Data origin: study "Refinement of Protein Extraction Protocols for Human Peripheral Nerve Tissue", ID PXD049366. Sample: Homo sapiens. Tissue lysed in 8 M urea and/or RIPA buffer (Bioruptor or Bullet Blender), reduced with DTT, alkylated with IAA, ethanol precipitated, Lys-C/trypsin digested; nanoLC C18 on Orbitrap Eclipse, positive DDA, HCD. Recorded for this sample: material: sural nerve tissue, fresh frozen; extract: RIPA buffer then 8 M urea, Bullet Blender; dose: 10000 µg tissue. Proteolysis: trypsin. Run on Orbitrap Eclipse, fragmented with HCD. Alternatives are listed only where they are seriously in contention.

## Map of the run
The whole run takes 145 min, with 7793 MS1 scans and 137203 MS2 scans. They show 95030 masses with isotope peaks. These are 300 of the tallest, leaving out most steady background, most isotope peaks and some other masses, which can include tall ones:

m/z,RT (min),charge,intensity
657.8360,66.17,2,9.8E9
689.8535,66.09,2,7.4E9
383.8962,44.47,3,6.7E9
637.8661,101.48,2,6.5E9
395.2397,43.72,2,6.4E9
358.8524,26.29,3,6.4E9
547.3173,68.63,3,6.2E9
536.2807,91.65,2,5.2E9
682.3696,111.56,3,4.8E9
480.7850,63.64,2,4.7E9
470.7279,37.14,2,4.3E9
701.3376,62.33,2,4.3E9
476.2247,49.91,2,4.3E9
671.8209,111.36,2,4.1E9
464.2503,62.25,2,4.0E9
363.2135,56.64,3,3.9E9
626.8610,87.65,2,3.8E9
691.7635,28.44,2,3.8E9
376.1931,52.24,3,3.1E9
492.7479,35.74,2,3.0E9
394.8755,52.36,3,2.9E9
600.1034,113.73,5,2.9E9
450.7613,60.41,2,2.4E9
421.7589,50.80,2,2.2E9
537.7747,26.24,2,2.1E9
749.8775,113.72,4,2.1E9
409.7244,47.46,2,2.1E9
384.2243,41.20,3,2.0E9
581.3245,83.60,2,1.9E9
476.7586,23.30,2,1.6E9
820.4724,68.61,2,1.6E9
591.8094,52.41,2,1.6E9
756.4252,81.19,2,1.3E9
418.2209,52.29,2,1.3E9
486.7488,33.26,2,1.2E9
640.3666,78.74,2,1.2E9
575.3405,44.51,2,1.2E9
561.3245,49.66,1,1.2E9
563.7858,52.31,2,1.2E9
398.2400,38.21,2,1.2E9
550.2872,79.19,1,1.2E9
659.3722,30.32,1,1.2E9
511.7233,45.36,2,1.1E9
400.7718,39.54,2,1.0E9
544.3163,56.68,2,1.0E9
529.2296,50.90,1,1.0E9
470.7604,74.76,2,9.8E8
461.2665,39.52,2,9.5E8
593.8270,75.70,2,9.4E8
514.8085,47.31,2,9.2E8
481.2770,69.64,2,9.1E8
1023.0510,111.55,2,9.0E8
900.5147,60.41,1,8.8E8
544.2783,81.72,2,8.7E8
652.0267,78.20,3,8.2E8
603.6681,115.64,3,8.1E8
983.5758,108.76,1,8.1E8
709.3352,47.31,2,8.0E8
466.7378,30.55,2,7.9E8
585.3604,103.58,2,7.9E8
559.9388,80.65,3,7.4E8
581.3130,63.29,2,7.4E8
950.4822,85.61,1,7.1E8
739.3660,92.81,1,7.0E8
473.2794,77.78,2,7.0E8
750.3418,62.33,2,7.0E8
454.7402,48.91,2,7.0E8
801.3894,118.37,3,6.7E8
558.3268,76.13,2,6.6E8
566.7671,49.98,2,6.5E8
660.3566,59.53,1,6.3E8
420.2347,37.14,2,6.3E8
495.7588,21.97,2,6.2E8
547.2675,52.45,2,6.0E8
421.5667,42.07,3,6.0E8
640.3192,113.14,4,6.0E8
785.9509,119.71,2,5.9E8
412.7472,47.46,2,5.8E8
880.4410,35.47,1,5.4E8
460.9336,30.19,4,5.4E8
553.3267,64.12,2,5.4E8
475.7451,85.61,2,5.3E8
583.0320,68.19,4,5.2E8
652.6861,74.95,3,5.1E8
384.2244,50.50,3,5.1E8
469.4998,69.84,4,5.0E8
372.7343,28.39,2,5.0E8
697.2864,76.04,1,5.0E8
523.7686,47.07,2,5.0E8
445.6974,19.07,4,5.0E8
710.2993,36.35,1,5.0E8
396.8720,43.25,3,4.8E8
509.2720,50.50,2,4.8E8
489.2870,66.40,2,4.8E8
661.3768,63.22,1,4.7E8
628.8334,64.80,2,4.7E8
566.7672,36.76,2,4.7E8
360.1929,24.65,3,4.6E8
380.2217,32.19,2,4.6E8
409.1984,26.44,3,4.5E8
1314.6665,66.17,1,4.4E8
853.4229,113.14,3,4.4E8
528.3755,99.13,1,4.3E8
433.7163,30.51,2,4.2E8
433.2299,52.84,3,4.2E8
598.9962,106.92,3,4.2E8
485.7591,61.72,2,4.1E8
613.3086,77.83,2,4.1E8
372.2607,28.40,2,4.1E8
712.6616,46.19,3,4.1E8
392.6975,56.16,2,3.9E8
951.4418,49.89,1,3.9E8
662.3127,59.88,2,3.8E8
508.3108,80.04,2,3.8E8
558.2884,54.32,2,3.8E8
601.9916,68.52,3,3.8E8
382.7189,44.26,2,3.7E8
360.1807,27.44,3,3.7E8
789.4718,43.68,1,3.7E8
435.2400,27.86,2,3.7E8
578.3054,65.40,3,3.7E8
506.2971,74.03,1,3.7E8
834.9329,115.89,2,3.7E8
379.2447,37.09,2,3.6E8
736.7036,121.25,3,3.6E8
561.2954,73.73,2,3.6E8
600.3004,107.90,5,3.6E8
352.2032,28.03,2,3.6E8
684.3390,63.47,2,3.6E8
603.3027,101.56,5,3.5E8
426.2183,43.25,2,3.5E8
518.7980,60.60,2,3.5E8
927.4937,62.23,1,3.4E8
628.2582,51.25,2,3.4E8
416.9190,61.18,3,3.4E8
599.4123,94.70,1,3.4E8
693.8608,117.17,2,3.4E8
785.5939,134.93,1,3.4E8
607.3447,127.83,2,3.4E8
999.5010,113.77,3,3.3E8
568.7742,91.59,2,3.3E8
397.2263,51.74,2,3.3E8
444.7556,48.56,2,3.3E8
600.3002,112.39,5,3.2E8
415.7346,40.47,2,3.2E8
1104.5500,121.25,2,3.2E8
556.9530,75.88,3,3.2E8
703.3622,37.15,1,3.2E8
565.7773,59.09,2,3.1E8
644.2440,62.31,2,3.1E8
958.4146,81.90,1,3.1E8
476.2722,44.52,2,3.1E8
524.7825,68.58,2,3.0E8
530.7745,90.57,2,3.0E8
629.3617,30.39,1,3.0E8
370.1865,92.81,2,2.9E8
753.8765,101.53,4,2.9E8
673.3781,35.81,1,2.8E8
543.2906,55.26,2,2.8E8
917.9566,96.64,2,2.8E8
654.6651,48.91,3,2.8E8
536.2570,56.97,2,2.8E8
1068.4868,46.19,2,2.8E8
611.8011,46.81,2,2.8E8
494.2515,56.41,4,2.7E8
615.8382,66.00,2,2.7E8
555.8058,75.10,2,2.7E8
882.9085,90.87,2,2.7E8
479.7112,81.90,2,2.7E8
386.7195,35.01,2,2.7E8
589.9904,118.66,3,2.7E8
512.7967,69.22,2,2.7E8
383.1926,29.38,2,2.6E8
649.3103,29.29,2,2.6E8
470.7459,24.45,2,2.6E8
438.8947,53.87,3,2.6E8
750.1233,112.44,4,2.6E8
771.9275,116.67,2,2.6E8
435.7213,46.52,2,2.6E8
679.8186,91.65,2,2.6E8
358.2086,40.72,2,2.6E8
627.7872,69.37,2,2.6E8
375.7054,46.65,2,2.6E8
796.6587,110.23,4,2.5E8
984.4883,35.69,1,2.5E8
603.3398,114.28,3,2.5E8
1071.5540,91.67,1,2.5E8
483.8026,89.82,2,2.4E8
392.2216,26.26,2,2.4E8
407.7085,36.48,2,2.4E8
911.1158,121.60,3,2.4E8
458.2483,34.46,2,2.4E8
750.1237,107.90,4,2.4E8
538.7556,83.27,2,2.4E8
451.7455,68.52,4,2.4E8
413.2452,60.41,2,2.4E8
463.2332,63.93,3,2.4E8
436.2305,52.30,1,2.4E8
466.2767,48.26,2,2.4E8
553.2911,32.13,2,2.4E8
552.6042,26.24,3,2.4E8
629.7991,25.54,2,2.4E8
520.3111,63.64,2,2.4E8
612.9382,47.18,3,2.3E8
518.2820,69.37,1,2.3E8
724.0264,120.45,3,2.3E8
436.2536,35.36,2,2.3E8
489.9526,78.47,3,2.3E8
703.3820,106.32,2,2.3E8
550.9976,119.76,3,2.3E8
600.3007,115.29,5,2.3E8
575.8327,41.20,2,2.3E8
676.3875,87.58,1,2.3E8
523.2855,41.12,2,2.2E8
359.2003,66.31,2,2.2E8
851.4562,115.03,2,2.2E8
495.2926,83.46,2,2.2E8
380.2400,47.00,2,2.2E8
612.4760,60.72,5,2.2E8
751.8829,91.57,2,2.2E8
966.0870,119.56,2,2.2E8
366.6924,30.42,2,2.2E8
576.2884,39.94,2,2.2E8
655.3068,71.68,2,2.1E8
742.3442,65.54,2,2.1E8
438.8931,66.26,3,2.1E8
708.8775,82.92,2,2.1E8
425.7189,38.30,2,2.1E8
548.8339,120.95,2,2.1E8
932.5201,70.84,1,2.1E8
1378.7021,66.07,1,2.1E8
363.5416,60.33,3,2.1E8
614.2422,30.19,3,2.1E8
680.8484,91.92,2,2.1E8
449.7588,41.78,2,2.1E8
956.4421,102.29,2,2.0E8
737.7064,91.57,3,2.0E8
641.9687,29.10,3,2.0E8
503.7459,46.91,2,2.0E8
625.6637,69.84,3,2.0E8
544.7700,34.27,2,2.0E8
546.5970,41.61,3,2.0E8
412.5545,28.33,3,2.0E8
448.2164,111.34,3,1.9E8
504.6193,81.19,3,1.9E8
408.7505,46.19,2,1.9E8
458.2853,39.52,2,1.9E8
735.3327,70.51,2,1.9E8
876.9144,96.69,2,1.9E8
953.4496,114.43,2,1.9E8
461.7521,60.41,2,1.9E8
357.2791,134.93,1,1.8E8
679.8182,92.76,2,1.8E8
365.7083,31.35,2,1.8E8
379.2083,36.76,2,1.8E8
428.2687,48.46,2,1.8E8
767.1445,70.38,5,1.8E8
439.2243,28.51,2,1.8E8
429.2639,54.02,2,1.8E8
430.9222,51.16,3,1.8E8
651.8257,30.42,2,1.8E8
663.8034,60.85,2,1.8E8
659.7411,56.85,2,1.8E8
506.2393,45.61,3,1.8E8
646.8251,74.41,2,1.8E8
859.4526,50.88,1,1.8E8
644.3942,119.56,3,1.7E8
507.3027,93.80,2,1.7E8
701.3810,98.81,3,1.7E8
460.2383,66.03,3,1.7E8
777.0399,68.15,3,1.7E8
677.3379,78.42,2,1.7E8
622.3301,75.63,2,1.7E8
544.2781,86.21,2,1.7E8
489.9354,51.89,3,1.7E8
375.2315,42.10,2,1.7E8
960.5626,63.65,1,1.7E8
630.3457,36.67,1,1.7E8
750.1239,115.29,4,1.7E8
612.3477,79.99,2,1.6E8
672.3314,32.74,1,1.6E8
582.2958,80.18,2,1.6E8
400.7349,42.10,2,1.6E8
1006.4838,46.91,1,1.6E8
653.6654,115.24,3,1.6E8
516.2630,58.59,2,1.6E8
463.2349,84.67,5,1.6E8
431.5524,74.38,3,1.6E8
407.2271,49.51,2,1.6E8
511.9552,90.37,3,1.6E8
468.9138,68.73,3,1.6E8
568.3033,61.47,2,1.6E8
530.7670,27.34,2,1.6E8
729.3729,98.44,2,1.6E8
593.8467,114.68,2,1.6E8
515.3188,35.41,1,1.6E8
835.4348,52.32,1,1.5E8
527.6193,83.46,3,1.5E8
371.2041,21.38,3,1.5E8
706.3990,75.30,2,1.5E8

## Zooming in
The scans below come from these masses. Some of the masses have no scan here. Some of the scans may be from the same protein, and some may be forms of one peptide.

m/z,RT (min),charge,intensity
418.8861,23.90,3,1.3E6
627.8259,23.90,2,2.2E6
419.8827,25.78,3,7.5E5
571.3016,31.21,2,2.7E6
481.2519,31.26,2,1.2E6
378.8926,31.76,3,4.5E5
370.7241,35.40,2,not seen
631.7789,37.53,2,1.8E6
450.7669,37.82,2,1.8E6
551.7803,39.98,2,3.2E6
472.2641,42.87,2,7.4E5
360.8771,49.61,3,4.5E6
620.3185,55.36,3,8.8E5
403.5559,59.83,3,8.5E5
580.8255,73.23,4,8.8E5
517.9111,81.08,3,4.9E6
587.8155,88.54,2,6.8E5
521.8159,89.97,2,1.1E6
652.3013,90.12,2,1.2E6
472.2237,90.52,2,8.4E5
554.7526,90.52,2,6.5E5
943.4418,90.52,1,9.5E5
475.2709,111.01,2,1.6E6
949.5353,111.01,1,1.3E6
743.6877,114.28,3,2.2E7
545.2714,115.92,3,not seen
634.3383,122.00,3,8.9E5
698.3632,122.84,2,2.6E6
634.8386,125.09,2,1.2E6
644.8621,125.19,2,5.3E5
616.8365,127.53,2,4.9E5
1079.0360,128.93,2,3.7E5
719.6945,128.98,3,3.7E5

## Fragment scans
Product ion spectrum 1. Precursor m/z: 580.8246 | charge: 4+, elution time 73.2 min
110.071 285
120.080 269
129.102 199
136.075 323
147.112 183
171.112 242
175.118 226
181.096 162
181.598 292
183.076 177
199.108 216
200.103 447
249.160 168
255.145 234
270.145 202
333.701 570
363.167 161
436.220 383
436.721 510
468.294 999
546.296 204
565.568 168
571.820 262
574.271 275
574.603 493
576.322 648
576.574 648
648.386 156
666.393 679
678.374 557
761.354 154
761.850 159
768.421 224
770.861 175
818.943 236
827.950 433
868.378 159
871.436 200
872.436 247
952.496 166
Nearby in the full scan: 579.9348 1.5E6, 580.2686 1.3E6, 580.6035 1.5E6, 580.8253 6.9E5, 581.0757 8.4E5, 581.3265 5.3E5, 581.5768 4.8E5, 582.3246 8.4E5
Best candidate: SSILQHERPPPLPTTPTPVPR
Match confidence: weak, 60%
From: Isoform 3 of Sorbin and SH3 domain-containing protein 2 (SORBS2, O94875-3) (or a close relative), if the peptide is right
Peak labels: imm H (110.071), internal-PT-CO (171.112), y1 (175.118), internal-PT-H2O (181.096), internal-PT (199.108), y2-NH3 (255.145), b3-H2O (270.145), y6²⁺ (333.701), y4 (468.294), precursor-H2O⁴⁺ (576.322), precursor-NH3⁴⁺ (576.574), y6-H2O (648.386), y6 (666.393), b12²⁺ (678.374), b14-H2O²⁺ (768.421), b15-H2O²⁺ (818.943), b15²⁺ (827.950)

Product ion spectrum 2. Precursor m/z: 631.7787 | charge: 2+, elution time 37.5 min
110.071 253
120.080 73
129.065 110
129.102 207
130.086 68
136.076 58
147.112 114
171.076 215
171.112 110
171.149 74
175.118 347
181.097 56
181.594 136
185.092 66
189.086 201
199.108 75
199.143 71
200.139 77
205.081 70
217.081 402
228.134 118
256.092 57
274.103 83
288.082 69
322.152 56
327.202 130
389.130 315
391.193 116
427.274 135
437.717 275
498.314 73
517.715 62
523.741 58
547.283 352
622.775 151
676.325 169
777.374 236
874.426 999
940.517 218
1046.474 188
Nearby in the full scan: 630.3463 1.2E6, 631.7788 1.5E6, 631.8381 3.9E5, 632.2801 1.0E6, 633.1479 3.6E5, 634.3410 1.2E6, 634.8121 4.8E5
Best candidate: TDGDPTEGVTDR
Match confidence: very strong, 99%
From: Inter-alpha-trypsin inhibitor heavy chain H1 (ITIH1, P19827)
Peak labels: internal-PT-CO (171.112), y1 (175.118), internal-PT-H2O (181.097), a2 (189.086), internal-PT (199.108), b2 (217.081), b3-H2O (256.092), b3 (274.103), internal-DGD (288.082), b4 (389.130), y3 (391.193), y8²⁺ (437.717), y10²⁺ (523.741), y5 (547.283), precursor-H2O²⁺ (622.775), y6 (676.325), y7 (777.374), y8 (874.426), y10 (1046.474)

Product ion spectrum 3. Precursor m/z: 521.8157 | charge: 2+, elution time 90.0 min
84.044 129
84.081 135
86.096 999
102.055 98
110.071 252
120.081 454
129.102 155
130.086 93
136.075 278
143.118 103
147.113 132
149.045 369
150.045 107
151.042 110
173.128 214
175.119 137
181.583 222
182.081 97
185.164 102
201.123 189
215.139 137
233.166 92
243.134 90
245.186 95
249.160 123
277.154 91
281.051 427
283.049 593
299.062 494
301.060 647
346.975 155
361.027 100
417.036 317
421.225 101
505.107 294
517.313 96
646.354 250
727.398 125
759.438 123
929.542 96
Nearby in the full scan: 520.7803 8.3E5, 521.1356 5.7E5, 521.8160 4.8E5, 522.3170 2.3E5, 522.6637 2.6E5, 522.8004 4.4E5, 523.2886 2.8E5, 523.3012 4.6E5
Best candidate: LGLLELSAAR
Match confidence: strong, 85%
From: ATP-dependent 6-phosphofructokinase, platelet type (PFKP, Q01813)
Peak labels: imm E-H2O (84.044), imm L/I (86.096), imm E (102.055), a2 (143.118), y1 (175.119), y5 (517.313), y6 (646.354), y7 (759.438), y9 (929.542)

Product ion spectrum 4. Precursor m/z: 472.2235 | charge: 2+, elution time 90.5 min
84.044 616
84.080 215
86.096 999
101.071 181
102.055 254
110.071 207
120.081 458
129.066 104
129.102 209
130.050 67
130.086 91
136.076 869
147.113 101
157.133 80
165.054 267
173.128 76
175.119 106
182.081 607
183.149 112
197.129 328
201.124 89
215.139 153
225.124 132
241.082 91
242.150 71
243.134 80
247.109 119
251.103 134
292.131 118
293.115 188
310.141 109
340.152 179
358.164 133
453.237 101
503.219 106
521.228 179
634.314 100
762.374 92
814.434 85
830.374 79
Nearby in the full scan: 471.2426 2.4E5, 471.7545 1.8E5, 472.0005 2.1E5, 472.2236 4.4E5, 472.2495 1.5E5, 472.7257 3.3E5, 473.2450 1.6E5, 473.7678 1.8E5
Best candidate: EIDYIQY
Match confidence: very strong, 99%
From: Olfactomedin-like protein 1 (OLFML1, Q6UWY5)
Peak labels: imm E-H2O (84.044), imm L/I (86.096), imm Q (101.071), a1 (102.055), imm Y (136.076), y1 (182.081), a2 (215.139), b2-H2O (225.124), internal-IQ (242.150), b2 (243.134), y2-H2O (292.131), y2-NH3 (293.115), y2 (310.141), b3-H2O (340.152), b3 (358.164), b4-H2O (503.219), b4 (521.228), b5 (634.314), b6 (762.374)

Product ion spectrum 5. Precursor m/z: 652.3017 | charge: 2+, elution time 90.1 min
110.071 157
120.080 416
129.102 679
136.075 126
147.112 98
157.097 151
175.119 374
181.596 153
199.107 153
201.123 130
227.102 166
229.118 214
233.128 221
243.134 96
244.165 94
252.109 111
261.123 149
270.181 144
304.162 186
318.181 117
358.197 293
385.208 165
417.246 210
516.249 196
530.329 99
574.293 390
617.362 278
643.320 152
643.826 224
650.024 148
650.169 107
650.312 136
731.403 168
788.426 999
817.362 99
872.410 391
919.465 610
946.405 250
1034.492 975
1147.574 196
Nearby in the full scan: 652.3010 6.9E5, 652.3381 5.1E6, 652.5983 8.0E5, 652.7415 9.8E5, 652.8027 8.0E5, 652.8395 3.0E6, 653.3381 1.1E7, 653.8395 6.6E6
Best candidate: GGHFAAFEEPEL
Match confidence: weak, 55%
From: Epoxide hydrolase 1 (EPHX1, P07099), if the peptide is right
Peak labels: imm H (110.071), imm F (120.080), y2-H2O (243.134), b3 (252.109), y3 (358.197), b8 (817.362), b9 (946.405), y9-H2O (1034.492)

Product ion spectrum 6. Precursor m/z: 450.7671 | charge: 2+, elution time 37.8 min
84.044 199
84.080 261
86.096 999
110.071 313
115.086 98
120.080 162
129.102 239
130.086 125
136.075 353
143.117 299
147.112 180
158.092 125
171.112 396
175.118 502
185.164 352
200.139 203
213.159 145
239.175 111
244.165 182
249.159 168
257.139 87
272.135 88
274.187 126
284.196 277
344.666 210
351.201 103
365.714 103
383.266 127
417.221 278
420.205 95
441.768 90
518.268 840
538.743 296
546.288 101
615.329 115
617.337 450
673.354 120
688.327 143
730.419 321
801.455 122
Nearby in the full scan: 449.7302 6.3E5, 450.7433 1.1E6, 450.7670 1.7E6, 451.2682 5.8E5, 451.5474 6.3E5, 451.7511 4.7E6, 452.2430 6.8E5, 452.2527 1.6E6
Best candidate: VALVTGANR
Match confidence: very strong, 99%
From: Carbonyl reductase [NADPH] 3 (CBR3, O75828)
Peak labels: imm L/I (86.096), a2 (143.117), y1-NH3 (158.092), b2 (171.112), y1 (175.118), internal-LV-CO (185.164), internal-LV (213.159), y2-NH3 (272.135), b3 (284.196), y7²⁺ (365.714), b4 (383.266), y4 (417.221), y5 (518.268), y6 (617.337), y7 (730.419), y8 (801.455)

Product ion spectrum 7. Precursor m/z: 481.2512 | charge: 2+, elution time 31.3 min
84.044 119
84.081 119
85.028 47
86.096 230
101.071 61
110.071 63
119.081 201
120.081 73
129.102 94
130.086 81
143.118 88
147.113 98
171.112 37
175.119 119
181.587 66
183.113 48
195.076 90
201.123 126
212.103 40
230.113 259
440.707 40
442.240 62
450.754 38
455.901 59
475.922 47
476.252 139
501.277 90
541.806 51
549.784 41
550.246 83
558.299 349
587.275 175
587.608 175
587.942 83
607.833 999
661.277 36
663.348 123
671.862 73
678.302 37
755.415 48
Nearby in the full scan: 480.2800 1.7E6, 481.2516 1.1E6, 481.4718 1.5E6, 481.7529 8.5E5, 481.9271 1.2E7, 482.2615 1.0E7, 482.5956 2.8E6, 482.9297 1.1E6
Best candidate: GLLQGSSGDK
Match confidence: strong, 85%
From: Cell surface glycoprotein MUC18 (MCAM, P43121)
Peak labels: imm Q-NH3 (84.044), imm K-NH3 (84.081), imm L/I (86.096), imm Q (101.071), y1-H2O (129.102), y1-NH3 (130.086), a2 (143.118), y1 (147.113), b2 (171.112), y6 (550.246), y7-NH3 (661.277), y7 (678.302)

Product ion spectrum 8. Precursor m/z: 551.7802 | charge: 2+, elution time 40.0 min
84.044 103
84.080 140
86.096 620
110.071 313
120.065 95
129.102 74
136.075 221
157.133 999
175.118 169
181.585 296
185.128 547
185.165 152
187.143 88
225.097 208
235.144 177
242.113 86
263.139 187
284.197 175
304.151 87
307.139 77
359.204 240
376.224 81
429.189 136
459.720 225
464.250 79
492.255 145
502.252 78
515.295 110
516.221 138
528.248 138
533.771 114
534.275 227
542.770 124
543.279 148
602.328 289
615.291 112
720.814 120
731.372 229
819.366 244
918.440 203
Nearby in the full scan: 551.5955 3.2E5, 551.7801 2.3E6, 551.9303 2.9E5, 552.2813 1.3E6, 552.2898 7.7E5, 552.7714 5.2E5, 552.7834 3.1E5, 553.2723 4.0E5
Best candidate: ALVYQHSPST
Match confidence: strong, 95%
From: Olfactomedin-like protein 1 (OLFML1, Q6UWY5)
Peak labels: imm Q-NH3 (84.044), imm L/I (86.096), imm H (110.071), y1 (120.065), imm Y (136.075), a2 (157.133), b2 (185.128), internal-HS (225.097), internal-VY-CO (235.144), internal-VY (263.139), b3 (284.197), y3 (304.151), internal-LVY (376.224), internal-YQH (429.189), y8²⁺ (459.720), b9²⁺ (492.255), internal-YQHS (516.221), y5 (528.248), precursor-H2O²⁺ (542.770), y7 (819.366), y8 (918.440)

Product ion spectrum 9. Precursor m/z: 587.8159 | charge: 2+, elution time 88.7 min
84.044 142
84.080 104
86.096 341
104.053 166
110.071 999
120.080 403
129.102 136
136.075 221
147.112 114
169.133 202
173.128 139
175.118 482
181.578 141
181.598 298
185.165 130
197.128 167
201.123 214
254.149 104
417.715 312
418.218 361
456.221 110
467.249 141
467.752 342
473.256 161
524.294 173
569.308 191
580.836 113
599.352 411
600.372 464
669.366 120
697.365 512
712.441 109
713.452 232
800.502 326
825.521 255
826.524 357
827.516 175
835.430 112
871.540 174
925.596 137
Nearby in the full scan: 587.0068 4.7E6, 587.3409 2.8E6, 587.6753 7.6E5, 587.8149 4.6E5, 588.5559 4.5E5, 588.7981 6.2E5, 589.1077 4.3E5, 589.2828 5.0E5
Best candidate: GDMASLALLQR
Match confidence: moderate, 70%
From: Vacuolar protein sorting-associated protein 29 (VPS29, Q9UBQ0), if the peptide is right
Peak labels: imm Q-NH3 (84.044), imm L/I (86.096), imm M (104.053), y1 (175.118), y5 (600.372), y7 (800.502), y8 (871.540)

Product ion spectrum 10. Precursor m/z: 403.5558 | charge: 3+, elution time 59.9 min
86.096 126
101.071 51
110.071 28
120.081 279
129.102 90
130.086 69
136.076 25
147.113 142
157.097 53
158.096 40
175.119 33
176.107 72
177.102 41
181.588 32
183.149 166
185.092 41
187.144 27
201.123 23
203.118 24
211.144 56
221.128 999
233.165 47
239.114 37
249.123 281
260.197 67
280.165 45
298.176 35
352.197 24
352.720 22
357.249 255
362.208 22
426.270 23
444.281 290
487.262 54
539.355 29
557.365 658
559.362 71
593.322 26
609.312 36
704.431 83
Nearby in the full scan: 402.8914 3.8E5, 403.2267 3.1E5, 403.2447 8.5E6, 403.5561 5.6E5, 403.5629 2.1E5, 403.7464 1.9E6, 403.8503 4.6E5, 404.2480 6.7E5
Best candidate: THLAWINTPR
Match confidence: weak, 60%
From: Peroxiredoxin-2 (PRDX2, P32119) (or a close relative), if the peptide is right
Peak labels: imm L/I (86.096), imm H (110.071), y1 (175.119), b4-H2O²⁺ (203.118), b2 (239.114), b3 (352.197), y4 (487.262), b5 (609.312)

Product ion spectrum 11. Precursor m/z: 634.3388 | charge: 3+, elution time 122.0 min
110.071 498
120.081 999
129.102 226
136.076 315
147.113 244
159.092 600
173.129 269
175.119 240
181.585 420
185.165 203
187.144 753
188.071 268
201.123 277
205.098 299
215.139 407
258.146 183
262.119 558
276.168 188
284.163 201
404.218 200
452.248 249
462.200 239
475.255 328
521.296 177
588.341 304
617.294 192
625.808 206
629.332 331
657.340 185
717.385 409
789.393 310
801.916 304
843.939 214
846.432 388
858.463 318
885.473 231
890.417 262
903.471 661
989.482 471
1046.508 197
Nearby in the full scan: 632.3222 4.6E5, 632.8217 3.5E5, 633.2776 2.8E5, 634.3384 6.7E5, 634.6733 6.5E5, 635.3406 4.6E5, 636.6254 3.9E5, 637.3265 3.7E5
Best candidate: TLSLAAAQELWELAEQK
Match confidence: very strong, 99%
From: Biliverdin reductase A (BLVRA, P53004)
Peak labels: y1-H2O (129.102), y1 (147.113), imm W (159.092), a2 (187.144), b2 (215.139), y2-NH3 (258.146), b3-H2O (284.163), y3 (404.218), y4 (475.255), y5 (588.341), y6 (717.385), y15²⁺ (843.939), b9 (885.473), y7 (903.471)

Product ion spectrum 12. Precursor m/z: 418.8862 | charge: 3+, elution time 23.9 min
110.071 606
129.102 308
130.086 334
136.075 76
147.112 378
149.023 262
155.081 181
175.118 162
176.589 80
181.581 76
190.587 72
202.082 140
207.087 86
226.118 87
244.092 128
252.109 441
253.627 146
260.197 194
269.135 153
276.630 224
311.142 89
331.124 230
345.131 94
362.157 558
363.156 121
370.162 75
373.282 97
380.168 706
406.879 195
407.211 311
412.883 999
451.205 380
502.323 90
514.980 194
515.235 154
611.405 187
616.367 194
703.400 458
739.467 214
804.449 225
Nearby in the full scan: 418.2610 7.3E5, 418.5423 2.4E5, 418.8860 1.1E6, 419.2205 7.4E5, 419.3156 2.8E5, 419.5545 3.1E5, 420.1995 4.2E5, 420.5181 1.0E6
Best candidate: HNQATSNEIIK
Match confidence: very strong, 99%
From: Olfactomedin-like protein 1 (OLFML1, Q6UWY5)
Peak labels: imm H (110.071), y1-H2O (129.102), y1-NH3 (130.086), y1 (147.112), b3-H2O²⁺ (181.581), b3²⁺ (190.587), internal-SN (202.082), internal-NE (244.092), b2 (252.109), y2 (260.197), b5²⁺ (276.630), b6-H2O²⁺ (311.142), internal-SNE (331.124), b3-H2O (362.157), y3 (373.282), b3 (380.168), precursor-H2O³⁺ (412.883), b4 (451.205), y4 (502.323), y5 (616.367), y6 (703.400), y7 (804.449)

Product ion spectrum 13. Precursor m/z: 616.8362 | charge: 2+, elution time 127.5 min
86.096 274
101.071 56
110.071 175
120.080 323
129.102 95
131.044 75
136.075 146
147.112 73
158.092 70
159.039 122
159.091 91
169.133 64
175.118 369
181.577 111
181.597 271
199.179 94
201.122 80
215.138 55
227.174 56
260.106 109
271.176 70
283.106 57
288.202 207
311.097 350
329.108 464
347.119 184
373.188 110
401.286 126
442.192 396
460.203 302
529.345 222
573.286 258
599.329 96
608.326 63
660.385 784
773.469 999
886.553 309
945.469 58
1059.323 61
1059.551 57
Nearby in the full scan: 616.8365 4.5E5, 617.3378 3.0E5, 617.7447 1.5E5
Best candidate: QLM(ox)EVSQLLR
Match confidence: strong, 90%
From: Centrobin (CNTROB, Q8N137)
Peak labels: imm L/I (86.096), a1 (101.071), y1-NH3 (158.092), y1 (175.118), y2-NH3 (271.176), y2 (288.202), y3 (401.286), y4 (529.345), precursor-NH3²⁺ (608.326), b8 (945.469)

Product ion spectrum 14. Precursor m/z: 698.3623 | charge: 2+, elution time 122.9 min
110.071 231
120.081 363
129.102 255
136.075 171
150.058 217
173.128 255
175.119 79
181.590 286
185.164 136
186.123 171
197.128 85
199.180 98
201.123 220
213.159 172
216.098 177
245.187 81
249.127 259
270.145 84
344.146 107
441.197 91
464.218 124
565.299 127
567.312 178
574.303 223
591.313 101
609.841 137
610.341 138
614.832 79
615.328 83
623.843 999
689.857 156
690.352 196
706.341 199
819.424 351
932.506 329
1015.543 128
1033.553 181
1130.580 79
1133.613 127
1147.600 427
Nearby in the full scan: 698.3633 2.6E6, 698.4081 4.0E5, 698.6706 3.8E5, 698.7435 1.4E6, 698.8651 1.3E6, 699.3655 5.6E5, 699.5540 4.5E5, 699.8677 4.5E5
Best candidate: KFSLDDLLTNVM
Match confidence: very strong, 99%
From: Epoxide hydrolase 1 (EPHX1, P07099)
Peak labels: imm F (120.081), y1 (150.058), internal-SL-CO (173.128), internal-SL (201.123), internal-TN (216.098), y2 (249.127), internal-LDD (344.146), y4 (464.218), b10-H2O²⁺ (565.299), b10²⁺ (574.303), b5 (591.313), b11-H2O²⁺ (614.832), b11-NH3²⁺ (615.328), b11²⁺ (623.843), b6 (706.341), b7 (819.424), b8 (932.506), b9-H2O (1015.543), b9 (1033.553), b10-NH3 (1130.580), b10 (1147.600)

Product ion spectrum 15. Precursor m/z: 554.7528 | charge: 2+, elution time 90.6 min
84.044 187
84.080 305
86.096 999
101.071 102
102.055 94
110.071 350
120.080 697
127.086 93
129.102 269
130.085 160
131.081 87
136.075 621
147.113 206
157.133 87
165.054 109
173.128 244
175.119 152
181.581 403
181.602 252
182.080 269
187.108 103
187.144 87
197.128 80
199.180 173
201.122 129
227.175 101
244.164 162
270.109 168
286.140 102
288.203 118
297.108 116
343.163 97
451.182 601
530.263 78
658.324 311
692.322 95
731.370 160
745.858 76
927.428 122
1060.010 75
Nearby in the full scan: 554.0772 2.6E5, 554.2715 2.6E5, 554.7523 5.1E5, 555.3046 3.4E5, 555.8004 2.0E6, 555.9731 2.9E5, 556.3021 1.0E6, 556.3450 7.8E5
Best candidate: ILGDMQPGDY
Match confidence: very strong, 99%
From: Inter-alpha-trypsin inhibitor heavy chain H1 (ITIH1, P19827)
Peak labels: imm Q-NH3 (84.044), imm L/I (86.096), imm Q (101.071), imm Y (136.075), y1 (182.080), a2 (199.180), b2 (227.175), internal-PGD (270.109), internal-LGD (286.140), y2 (297.108), y4 (451.182), b5 (530.263), b6 (658.324), b9 (927.428)

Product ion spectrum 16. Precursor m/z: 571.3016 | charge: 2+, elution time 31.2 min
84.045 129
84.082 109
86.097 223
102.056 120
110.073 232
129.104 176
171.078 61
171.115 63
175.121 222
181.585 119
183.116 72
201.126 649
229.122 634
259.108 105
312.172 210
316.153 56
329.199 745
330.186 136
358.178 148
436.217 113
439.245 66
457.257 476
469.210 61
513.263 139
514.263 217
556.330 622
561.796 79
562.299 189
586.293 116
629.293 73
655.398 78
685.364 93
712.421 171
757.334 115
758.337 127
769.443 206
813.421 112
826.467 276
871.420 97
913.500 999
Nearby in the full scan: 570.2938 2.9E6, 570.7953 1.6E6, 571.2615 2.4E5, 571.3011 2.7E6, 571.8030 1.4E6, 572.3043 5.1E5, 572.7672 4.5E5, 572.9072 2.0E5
Best candidate: VESGGGVVQPGR
Match confidence: very strong, 99%
From: Immunoglobulin heavy variable 3-30-5 (IGHV3-30-5, P0DP03) (or a close relative)
Peak labels: imm E-H2O (84.045), imm E (102.056), y1 (175.121), a2 (201.126), b2 (229.122), internal-SGGG (259.108), y3-NH3 (312.172), b3 (316.153), y3 (329.199), y4-H2O (439.245), y4 (457.257), b6-H2O (469.210), y11-NH3²⁺ (513.263), y5 (556.330), precursor-H2O²⁺ (562.299), b7 (586.293), y6 (655.398), b8 (685.364), y7 (712.421), y8 (769.443), b9 (813.421), y9 (826.467), y10 (913.500)

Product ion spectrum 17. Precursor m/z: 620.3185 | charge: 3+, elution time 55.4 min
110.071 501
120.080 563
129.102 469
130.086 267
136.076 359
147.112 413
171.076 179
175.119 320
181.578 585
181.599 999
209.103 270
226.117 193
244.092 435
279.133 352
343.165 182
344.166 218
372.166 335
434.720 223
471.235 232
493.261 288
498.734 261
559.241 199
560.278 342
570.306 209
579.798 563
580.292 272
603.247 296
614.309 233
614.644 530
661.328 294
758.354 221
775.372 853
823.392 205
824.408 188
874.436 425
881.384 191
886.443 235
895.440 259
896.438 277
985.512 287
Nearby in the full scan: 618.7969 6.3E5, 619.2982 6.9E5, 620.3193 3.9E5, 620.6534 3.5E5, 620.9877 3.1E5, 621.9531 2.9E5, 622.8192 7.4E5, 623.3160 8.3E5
Best candidate: AHYVVTSQVVNTANEAR
Match confidence: very strong, 99%
From: Inter-alpha-trypsin inhibitor heavy chain H1 (ITIH1, P19827)
Peak labels: imm H (110.071), imm Y (136.076), y1 (175.119), b2 (209.103), internal-NE (244.092), a3 (344.166), b3 (372.166), b8-H2O²⁺ (434.720), b4 (471.235), b9²⁺ (493.261), y5 (560.278), b5 (570.306), precursor-H2O³⁺ (614.309), precursor-NH3³⁺ (614.644), y6 (661.328), y7-NH3 (758.354), y7 (775.372), y8 (874.436), b8 (886.443), b9 (985.512)

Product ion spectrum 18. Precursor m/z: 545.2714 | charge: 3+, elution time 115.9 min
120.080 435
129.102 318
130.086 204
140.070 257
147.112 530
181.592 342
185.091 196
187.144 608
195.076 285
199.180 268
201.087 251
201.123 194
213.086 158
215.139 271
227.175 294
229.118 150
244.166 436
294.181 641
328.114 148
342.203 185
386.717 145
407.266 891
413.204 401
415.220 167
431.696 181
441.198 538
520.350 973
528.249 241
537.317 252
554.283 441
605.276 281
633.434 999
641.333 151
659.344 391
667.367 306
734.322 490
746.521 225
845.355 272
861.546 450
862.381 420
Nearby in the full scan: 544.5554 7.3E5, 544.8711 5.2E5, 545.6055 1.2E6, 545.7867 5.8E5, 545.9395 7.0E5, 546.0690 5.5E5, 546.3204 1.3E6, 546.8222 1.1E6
Best candidate: TLAEMLLQEAEEEK
Match confidence: very strong, 99%
From: Olfactomedin-like protein 1 (OLFML1, Q6UWY5)
Peak labels: y1-H2O (129.102), y1-NH3 (130.086), y1 (147.112), a2 (187.144), b2 (215.139), b4 (415.220), y7²⁺ (431.696), b5-H2O (528.249), y5 (605.276), b6-H2O (641.333), b6 (659.344), y6 (734.322), y7-NH3 (845.355), y7 (862.381)

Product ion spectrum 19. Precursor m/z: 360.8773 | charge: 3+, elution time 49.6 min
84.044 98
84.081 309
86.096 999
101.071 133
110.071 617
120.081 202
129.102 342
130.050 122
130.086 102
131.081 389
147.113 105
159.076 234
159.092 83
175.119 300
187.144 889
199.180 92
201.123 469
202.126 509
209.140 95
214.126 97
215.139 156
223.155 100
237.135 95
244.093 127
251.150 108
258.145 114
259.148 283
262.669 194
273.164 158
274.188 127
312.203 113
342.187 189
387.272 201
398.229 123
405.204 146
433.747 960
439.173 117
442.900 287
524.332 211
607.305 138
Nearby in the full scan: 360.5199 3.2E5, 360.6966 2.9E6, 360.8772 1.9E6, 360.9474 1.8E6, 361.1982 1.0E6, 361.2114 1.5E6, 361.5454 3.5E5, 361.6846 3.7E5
Best candidate: TLAGDVHIVR
Match confidence: very strong, 99%
From: Vacuolar protein sorting-associated protein 29 (VPS29, Q9UBQ0)
Peak labels: imm L/I (86.096), imm H (110.071), y1 (175.119), a2 (187.144), internal-VH-CO (209.140), b2 (215.139), internal-HI-CO (223.155), internal-VH (237.135), internal-AGD (244.093), internal-HI (251.150), y4²⁺ (262.669), y2 (274.188), y5²⁺ (312.203), y3 (387.272), y7²⁺ (398.229), y8²⁺ (433.747), y4 (524.332)

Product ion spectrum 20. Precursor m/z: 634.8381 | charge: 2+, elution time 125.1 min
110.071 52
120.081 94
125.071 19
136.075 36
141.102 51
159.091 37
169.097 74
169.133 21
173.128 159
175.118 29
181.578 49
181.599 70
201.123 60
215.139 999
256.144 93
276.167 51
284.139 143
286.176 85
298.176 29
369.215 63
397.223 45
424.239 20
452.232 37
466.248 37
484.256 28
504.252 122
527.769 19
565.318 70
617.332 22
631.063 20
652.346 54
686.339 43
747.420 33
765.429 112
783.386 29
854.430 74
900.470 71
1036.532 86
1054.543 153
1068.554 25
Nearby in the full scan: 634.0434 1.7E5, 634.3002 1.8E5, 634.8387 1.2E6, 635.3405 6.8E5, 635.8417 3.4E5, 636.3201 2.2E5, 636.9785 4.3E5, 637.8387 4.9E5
Best candidate: SLPAPWLSMAPV
Match confidence: very strong, 99%
From: Alpha-1B-glycoprotein (A1BG, P04217)
Peak labels: internal-PA-CO (141.102), imm W (159.091), internal-PA (169.097), a2 (173.128), b2 (201.123), y2 (215.139), internal-PW-CO (256.144), internal-PW (284.139), y3 (286.176), b3 (298.176), b4 (369.215), internal-PWL (397.223), internal-PAPW (452.232), internal-PWLS (484.256), y5 (504.252), internal-PAPWL (565.318), y6 (617.332), b6 (652.346), b7-H2O (747.420), b7 (765.429), y8 (900.470), b10-H2O (1036.532), b10 (1054.543), y10 (1068.554)

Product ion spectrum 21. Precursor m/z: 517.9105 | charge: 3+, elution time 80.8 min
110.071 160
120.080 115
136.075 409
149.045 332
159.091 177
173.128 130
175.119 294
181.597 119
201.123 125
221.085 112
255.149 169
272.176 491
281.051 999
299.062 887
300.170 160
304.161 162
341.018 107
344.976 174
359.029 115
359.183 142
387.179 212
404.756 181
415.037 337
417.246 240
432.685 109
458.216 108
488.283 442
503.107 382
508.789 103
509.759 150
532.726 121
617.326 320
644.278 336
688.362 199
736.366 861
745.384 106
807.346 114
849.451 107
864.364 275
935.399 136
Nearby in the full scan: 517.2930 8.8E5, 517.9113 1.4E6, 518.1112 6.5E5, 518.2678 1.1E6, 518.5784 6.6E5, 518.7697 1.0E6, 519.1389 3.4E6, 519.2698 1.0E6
Best candidate: EVPPPPAEESEENK
Match confidence: weak, 60%
From: Isoform 2 of Anthrax toxin receptor 1 (ANTXR1, Q9H6X2-2), if the peptide is right
Peak labels: a2 (201.123), y7²⁺ (432.685), b6 (617.326), b7 (688.362), y7 (864.364), y8 (935.399)

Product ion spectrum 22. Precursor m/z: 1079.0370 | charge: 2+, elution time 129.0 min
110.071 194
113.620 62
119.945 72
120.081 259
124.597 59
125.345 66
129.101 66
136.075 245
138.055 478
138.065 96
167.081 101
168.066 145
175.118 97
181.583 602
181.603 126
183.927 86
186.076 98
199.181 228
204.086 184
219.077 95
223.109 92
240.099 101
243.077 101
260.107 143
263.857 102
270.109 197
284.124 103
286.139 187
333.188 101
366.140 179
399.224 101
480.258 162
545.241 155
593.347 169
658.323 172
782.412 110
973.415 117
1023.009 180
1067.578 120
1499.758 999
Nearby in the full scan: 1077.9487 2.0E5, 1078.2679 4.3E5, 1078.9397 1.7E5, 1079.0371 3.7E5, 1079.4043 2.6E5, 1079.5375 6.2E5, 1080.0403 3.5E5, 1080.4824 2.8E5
Best candidate: ILGDMQPGDYFDLVLFGTR
Match confidence: strong, 90%
From: Inter-alpha-trypsin inhibitor heavy chain H1 (ITIH1, P19827)
Peak labels: imm F (120.081), imm Y (136.075), y1 (175.118), a2 (199.181), internal-PGD (270.109), internal-LGD (286.139), y3 (333.188), b4 (399.224), y4 (480.258), y5 (593.347), b6 (658.323), y9 (1067.578), y13 (1499.758)

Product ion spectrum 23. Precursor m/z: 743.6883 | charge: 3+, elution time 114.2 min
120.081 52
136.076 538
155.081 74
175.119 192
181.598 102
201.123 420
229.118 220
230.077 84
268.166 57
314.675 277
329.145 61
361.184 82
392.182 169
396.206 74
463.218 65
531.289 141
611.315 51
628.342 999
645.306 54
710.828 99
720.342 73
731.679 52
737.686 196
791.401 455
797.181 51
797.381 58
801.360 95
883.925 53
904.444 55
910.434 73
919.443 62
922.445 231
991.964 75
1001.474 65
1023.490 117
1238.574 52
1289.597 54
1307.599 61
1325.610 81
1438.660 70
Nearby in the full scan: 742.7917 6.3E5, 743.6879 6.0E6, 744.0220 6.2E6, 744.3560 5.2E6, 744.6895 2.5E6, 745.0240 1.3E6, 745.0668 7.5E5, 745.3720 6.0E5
Best candidate: DLYANN(deam)VLSGGTTMYPGIADR
Match confidence: weak, 50%
Not ruled out: DLYAN(deam)NVLSGGTTMYPGIADR (weak, 45%)
These differ only in where the modification sits.
From: Actin, aortic smooth muscle (ACTA2, P62736) (or a close relative)
Peak labels (first sequence): imm Y (136.076), internal-PG (155.081), y1 (175.119), a2 (201.123), b2 (229.118), internal-NN(deam) (230.077), internal-PGI (268.166), y6²⁺ (314.675), internal-NN(deam)V (329.145), y3 (361.184), b3 (392.182), y7²⁺ (396.206), b4 (463.218), y5 (531.289), y6-NH3 (611.315), y6 (628.342), precursor-H2O³⁺ (737.686), y7 (791.401), y17²⁺ (883.925), b8 (904.444), y18-H2O²⁺ (910.434), y18²⁺ (919.443), y8 (922.445), y19-H2O²⁺ (991.964), y9 (1023.490), y12 (1238.574), b13-H2O (1289.597), b13 (1307.599), y13 (1325.610), b14 (1438.660)

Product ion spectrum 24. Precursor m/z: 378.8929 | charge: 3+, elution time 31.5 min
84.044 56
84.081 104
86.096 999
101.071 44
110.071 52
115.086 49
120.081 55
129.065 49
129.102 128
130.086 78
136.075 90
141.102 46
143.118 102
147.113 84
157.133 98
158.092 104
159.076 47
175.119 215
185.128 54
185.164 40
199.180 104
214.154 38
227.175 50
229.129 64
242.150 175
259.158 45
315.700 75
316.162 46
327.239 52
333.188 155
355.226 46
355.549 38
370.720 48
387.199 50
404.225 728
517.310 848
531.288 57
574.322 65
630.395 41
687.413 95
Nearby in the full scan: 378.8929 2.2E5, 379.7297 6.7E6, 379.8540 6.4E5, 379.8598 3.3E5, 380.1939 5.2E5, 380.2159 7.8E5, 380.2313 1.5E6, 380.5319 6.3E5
Best candidate: APALSPTRPPK
Match confidence: weak, 60%
From: Isoform 3 of Sorbin and SH3 domain-containing protein 2 (SORBS2, O94875-3) (or a close relative), if the peptide is right
Peak labels: imm K-NH3 (84.081), imm L/I (86.096), y1-H2O (129.102), y1-NH3 (130.086), a2 (141.102), y1 (147.113)

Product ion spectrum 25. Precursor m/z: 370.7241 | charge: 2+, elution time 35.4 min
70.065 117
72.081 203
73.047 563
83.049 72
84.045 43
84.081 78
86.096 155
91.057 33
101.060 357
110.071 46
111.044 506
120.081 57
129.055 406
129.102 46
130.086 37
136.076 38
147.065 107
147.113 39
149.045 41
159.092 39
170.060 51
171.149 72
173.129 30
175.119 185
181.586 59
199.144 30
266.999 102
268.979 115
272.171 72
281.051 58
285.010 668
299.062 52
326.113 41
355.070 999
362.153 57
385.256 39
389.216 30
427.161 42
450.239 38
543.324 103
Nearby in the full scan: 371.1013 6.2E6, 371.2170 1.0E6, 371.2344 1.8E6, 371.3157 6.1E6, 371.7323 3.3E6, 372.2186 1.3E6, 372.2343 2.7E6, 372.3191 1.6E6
Best candidate: AGNIIPR
Match confidence: very weak, 15%
Not ruled out: GALGGLPR (very weak, 10%)
Another sequence also explains some of the peaks.
From: Vacuolar protein sorting-associated protein 35 (VPS35, Q96QK1), if the peptide is right
Peak labels (first sequence): imm P (70.065), imm L/I (86.096), y1 (175.119), y2 (272.171), y3 (385.256)

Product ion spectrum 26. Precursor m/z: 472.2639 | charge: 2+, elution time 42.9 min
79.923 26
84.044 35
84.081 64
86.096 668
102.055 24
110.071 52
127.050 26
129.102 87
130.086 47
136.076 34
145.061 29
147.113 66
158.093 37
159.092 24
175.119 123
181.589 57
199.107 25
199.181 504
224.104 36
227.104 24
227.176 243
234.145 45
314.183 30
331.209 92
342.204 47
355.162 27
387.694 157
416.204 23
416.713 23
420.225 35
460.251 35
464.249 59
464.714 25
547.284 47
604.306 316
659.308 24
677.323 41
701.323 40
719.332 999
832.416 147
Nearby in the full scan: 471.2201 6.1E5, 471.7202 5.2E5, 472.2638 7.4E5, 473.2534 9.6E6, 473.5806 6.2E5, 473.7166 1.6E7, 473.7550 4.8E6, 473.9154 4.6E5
Best candidate: GGAAQLALDK
Match confidence: very weak, 30%
Not ruled out: TVPVEVGSR (very weak, 5%)
Another sequence also explains some of the peaks.
From: Very long-chain specific acyl-CoA dehydrogenase, mitochondrial (ACADVL, P49748), if the peptide is right
Peak labels (first sequence): imm Q-NH3 (84.044), imm K-NH3 (84.081), imm L/I (86.096), y1-H2O (129.102), y1-NH3 (130.086), y1 (147.113), a3 (158.093)

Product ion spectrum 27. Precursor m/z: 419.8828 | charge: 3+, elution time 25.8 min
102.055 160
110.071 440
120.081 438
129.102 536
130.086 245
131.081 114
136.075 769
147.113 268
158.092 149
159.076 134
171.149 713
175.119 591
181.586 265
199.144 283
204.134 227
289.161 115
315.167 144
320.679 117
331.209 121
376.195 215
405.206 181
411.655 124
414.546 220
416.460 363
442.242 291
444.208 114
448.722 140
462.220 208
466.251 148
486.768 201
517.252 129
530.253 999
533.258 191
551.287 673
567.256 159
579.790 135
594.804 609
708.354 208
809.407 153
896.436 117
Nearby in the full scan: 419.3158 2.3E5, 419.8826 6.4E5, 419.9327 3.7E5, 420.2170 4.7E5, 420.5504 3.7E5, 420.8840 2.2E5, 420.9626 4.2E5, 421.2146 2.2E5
Best candidate: VVYSTGGQGPHR
Match confidence: very strong, 99%
From: Olfactomedin-like protein 1 (OLFML1, Q6UWY5)
Peak labels: imm H (110.071), internal-TG-CO (131.081), imm Y (136.075), y1-NH3 (158.092), internal-TG (159.076), a2 (171.149), y1 (175.119), b2 (199.144), y8²⁺ (405.206), y9²⁺ (448.722), y4 (466.251), y10²⁺ (530.253), b11-H2O²⁺ (533.258), y11²⁺ (579.790), y7 (708.354), y8 (809.407), y9 (896.436)

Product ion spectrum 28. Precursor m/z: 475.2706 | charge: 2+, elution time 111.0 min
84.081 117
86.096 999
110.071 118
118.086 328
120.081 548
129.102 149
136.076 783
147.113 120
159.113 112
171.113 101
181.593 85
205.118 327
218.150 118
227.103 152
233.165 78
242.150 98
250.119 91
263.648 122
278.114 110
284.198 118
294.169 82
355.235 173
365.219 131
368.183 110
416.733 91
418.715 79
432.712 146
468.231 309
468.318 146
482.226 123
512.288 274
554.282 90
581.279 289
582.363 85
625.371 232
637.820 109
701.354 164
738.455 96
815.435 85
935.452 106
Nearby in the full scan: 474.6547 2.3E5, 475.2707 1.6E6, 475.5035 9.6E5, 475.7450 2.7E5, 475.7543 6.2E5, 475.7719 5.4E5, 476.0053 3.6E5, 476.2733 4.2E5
Best candidate: LGLALNYSV
Match confidence: very strong, 99%
From: 14-3-3 protein gamma (YWHAG, P61981)
Peak labels: imm L/I (86.096), y1 (118.086), imm Y (136.076), b2 (171.113), y2 (205.118), internal-GLA (242.150), internal-NY-CO (250.119), internal-NY (278.114), b3 (284.198), b4 (355.235), y3 (368.183), b5 (468.318), y4 (482.226), b6 (582.363), b8-NH3 (815.435)

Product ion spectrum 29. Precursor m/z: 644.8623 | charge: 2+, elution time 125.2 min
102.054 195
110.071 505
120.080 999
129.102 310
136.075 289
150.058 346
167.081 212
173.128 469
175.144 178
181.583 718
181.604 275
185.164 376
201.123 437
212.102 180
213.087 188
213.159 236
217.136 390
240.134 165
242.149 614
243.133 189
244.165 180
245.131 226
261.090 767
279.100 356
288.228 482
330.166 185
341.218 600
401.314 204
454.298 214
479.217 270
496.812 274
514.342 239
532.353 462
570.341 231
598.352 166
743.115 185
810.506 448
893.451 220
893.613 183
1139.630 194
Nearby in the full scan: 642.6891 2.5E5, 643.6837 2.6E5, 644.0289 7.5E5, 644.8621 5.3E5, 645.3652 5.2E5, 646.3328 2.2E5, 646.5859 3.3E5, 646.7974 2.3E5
Best candidate: IQVLGSLVSLEM
Match confidence: very strong, 99%
From: Alpha-aminoadipic semialdehyde dehydrogenase (ALDH7A1, P49419)
Peak labels: imm E (102.054), y1 (150.058), b2 (242.149), y2-H2O (261.090), y2 (279.100), internal-SLE (330.166), b3 (341.218), b4 (454.298), y4 (479.217), b6 (598.352), b8 (810.506)

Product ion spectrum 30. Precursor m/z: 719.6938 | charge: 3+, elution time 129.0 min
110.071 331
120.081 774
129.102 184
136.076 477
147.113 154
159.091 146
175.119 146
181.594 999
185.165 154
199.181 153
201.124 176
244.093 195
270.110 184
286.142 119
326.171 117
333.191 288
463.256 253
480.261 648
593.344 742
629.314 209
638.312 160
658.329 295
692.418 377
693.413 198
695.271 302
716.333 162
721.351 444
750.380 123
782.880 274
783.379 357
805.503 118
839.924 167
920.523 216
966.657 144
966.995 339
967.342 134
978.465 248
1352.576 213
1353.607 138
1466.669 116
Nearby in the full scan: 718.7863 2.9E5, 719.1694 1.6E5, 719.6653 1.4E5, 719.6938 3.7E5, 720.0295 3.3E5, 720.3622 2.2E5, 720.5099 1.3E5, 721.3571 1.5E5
Same neutral mass as scan 22, at another charge and at about the same time. Shared peaks include scan 22's b6, y1, y3, y4 and y5.
Best candidate: ILGDMQPGDYFDLVLFGTR
Match confidence: strong, 90%
From: Inter-alpha-trypsin inhibitor heavy chain H1 (ITIH1, P19827)
Peak labels: imm F (120.081), imm Y (136.076), y1 (175.119), a2 (199.181), internal-PGD (270.110), internal-LGD (286.142), y3 (333.191), y4 (480.261), y5 (593.344), b6 (658.329), y6 (692.418), internal-PGDYFD (695.271), y13²⁺ (750.380), y7 (805.503), y8 (920.523), b12 (1352.576)

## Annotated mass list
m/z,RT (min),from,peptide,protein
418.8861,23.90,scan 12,HNQATSNEIIK,OLFML1
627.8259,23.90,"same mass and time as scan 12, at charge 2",HNQATSNEIIK,OLFML1
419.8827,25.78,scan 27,VVYSTGGQGPHR,OLFML1
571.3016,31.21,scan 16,VESGGGVVQPGR,IGHV3-30-5 (or a close relative)
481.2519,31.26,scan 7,GLLQGSSGDK,MCAM
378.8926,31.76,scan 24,APALSPTRPPK (uncertain),"SORBS2 (or a close relative), if the peptide is right"
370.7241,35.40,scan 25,AGNIIPR (only a guess),"VPS35, if the peptide is right"
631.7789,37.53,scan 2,TDGDPTEGVTDR,ITIH1
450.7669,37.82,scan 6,VALVTGANR,CBR3
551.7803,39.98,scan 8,ALVYQHSPST,OLFML1
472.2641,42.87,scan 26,GGAAQLALDK (only a guess),"ACADVL, if the peptide is right"
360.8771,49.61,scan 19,TLAGDVHIVR,VPS29
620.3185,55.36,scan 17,AHYVVTSQVVNTANEAR,ITIH1
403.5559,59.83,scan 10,THLAWINTPR (uncertain),"PRDX2 (or a close relative), if the peptide is right"
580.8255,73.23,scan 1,SSILQHERPPPLPTTPTPVPR (uncertain),"SORBS2 (or a close relative), if the peptide is right"
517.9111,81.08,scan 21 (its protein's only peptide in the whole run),EVPPPPAEESEENK (uncertain),"ANTXR1, if the peptide is right (rests on one peptide)"
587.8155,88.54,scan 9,GDMASLALLQR (uncertain),"VPS29, if the peptide is right"
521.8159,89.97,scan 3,LGLLELSAAR,PFKP
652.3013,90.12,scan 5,GGHFAAFEEPEL (uncertain),"EPHX1, if the peptide is right"
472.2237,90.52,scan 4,EIDYIQY,OLFML1
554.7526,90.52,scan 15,ILGDMQPGDY,ITIH1
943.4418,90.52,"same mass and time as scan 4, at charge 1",EIDYIQY,OLFML1
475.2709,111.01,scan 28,LGLALNYSV,YWHAG
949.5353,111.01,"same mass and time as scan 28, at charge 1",LGLALNYSV,YWHAG
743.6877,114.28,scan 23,DLYANN(deam)VLSGGTTMYPGIADR (site uncertain),ACTA2 (or a close relative)
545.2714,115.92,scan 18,TLAEMLLQEAEEEK,OLFML1
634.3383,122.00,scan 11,TLSLAAAQELWELAEQK,BLVRA
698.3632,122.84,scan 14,KFSLDDLLTNVM,EPHX1
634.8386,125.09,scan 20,SLPAPWLSMAPV,A1BG
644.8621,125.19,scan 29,IQVLGSLVSLEM,ALDH7A1
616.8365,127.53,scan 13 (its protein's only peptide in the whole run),QLM(ox)EVSQLLR,CNTROB (rests on one peptide)
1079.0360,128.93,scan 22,ILGDMQPGDYFDLVLFGTR,ITIH1
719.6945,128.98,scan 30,ILGDMQPGDYFDLVLFGTR,ITIH1

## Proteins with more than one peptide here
- Scans 2, 15, 17, 22 and 30: 4 peptides of Inter-alpha-trypsin inhibitor heavy chain H1 (ITIH1, P19827). These scans cover residues 67-83, 318-336 and 402-413 of its 911 residues.
- Scans 4, 8, 12, 18 and 27: 5 peptides of Olfactomedin-like protein 1 (OLFML1, Q6UWY5). These scans cover residues 98-104, 118-131, 228-238, 259-268 and 329-340 of its 402 residues.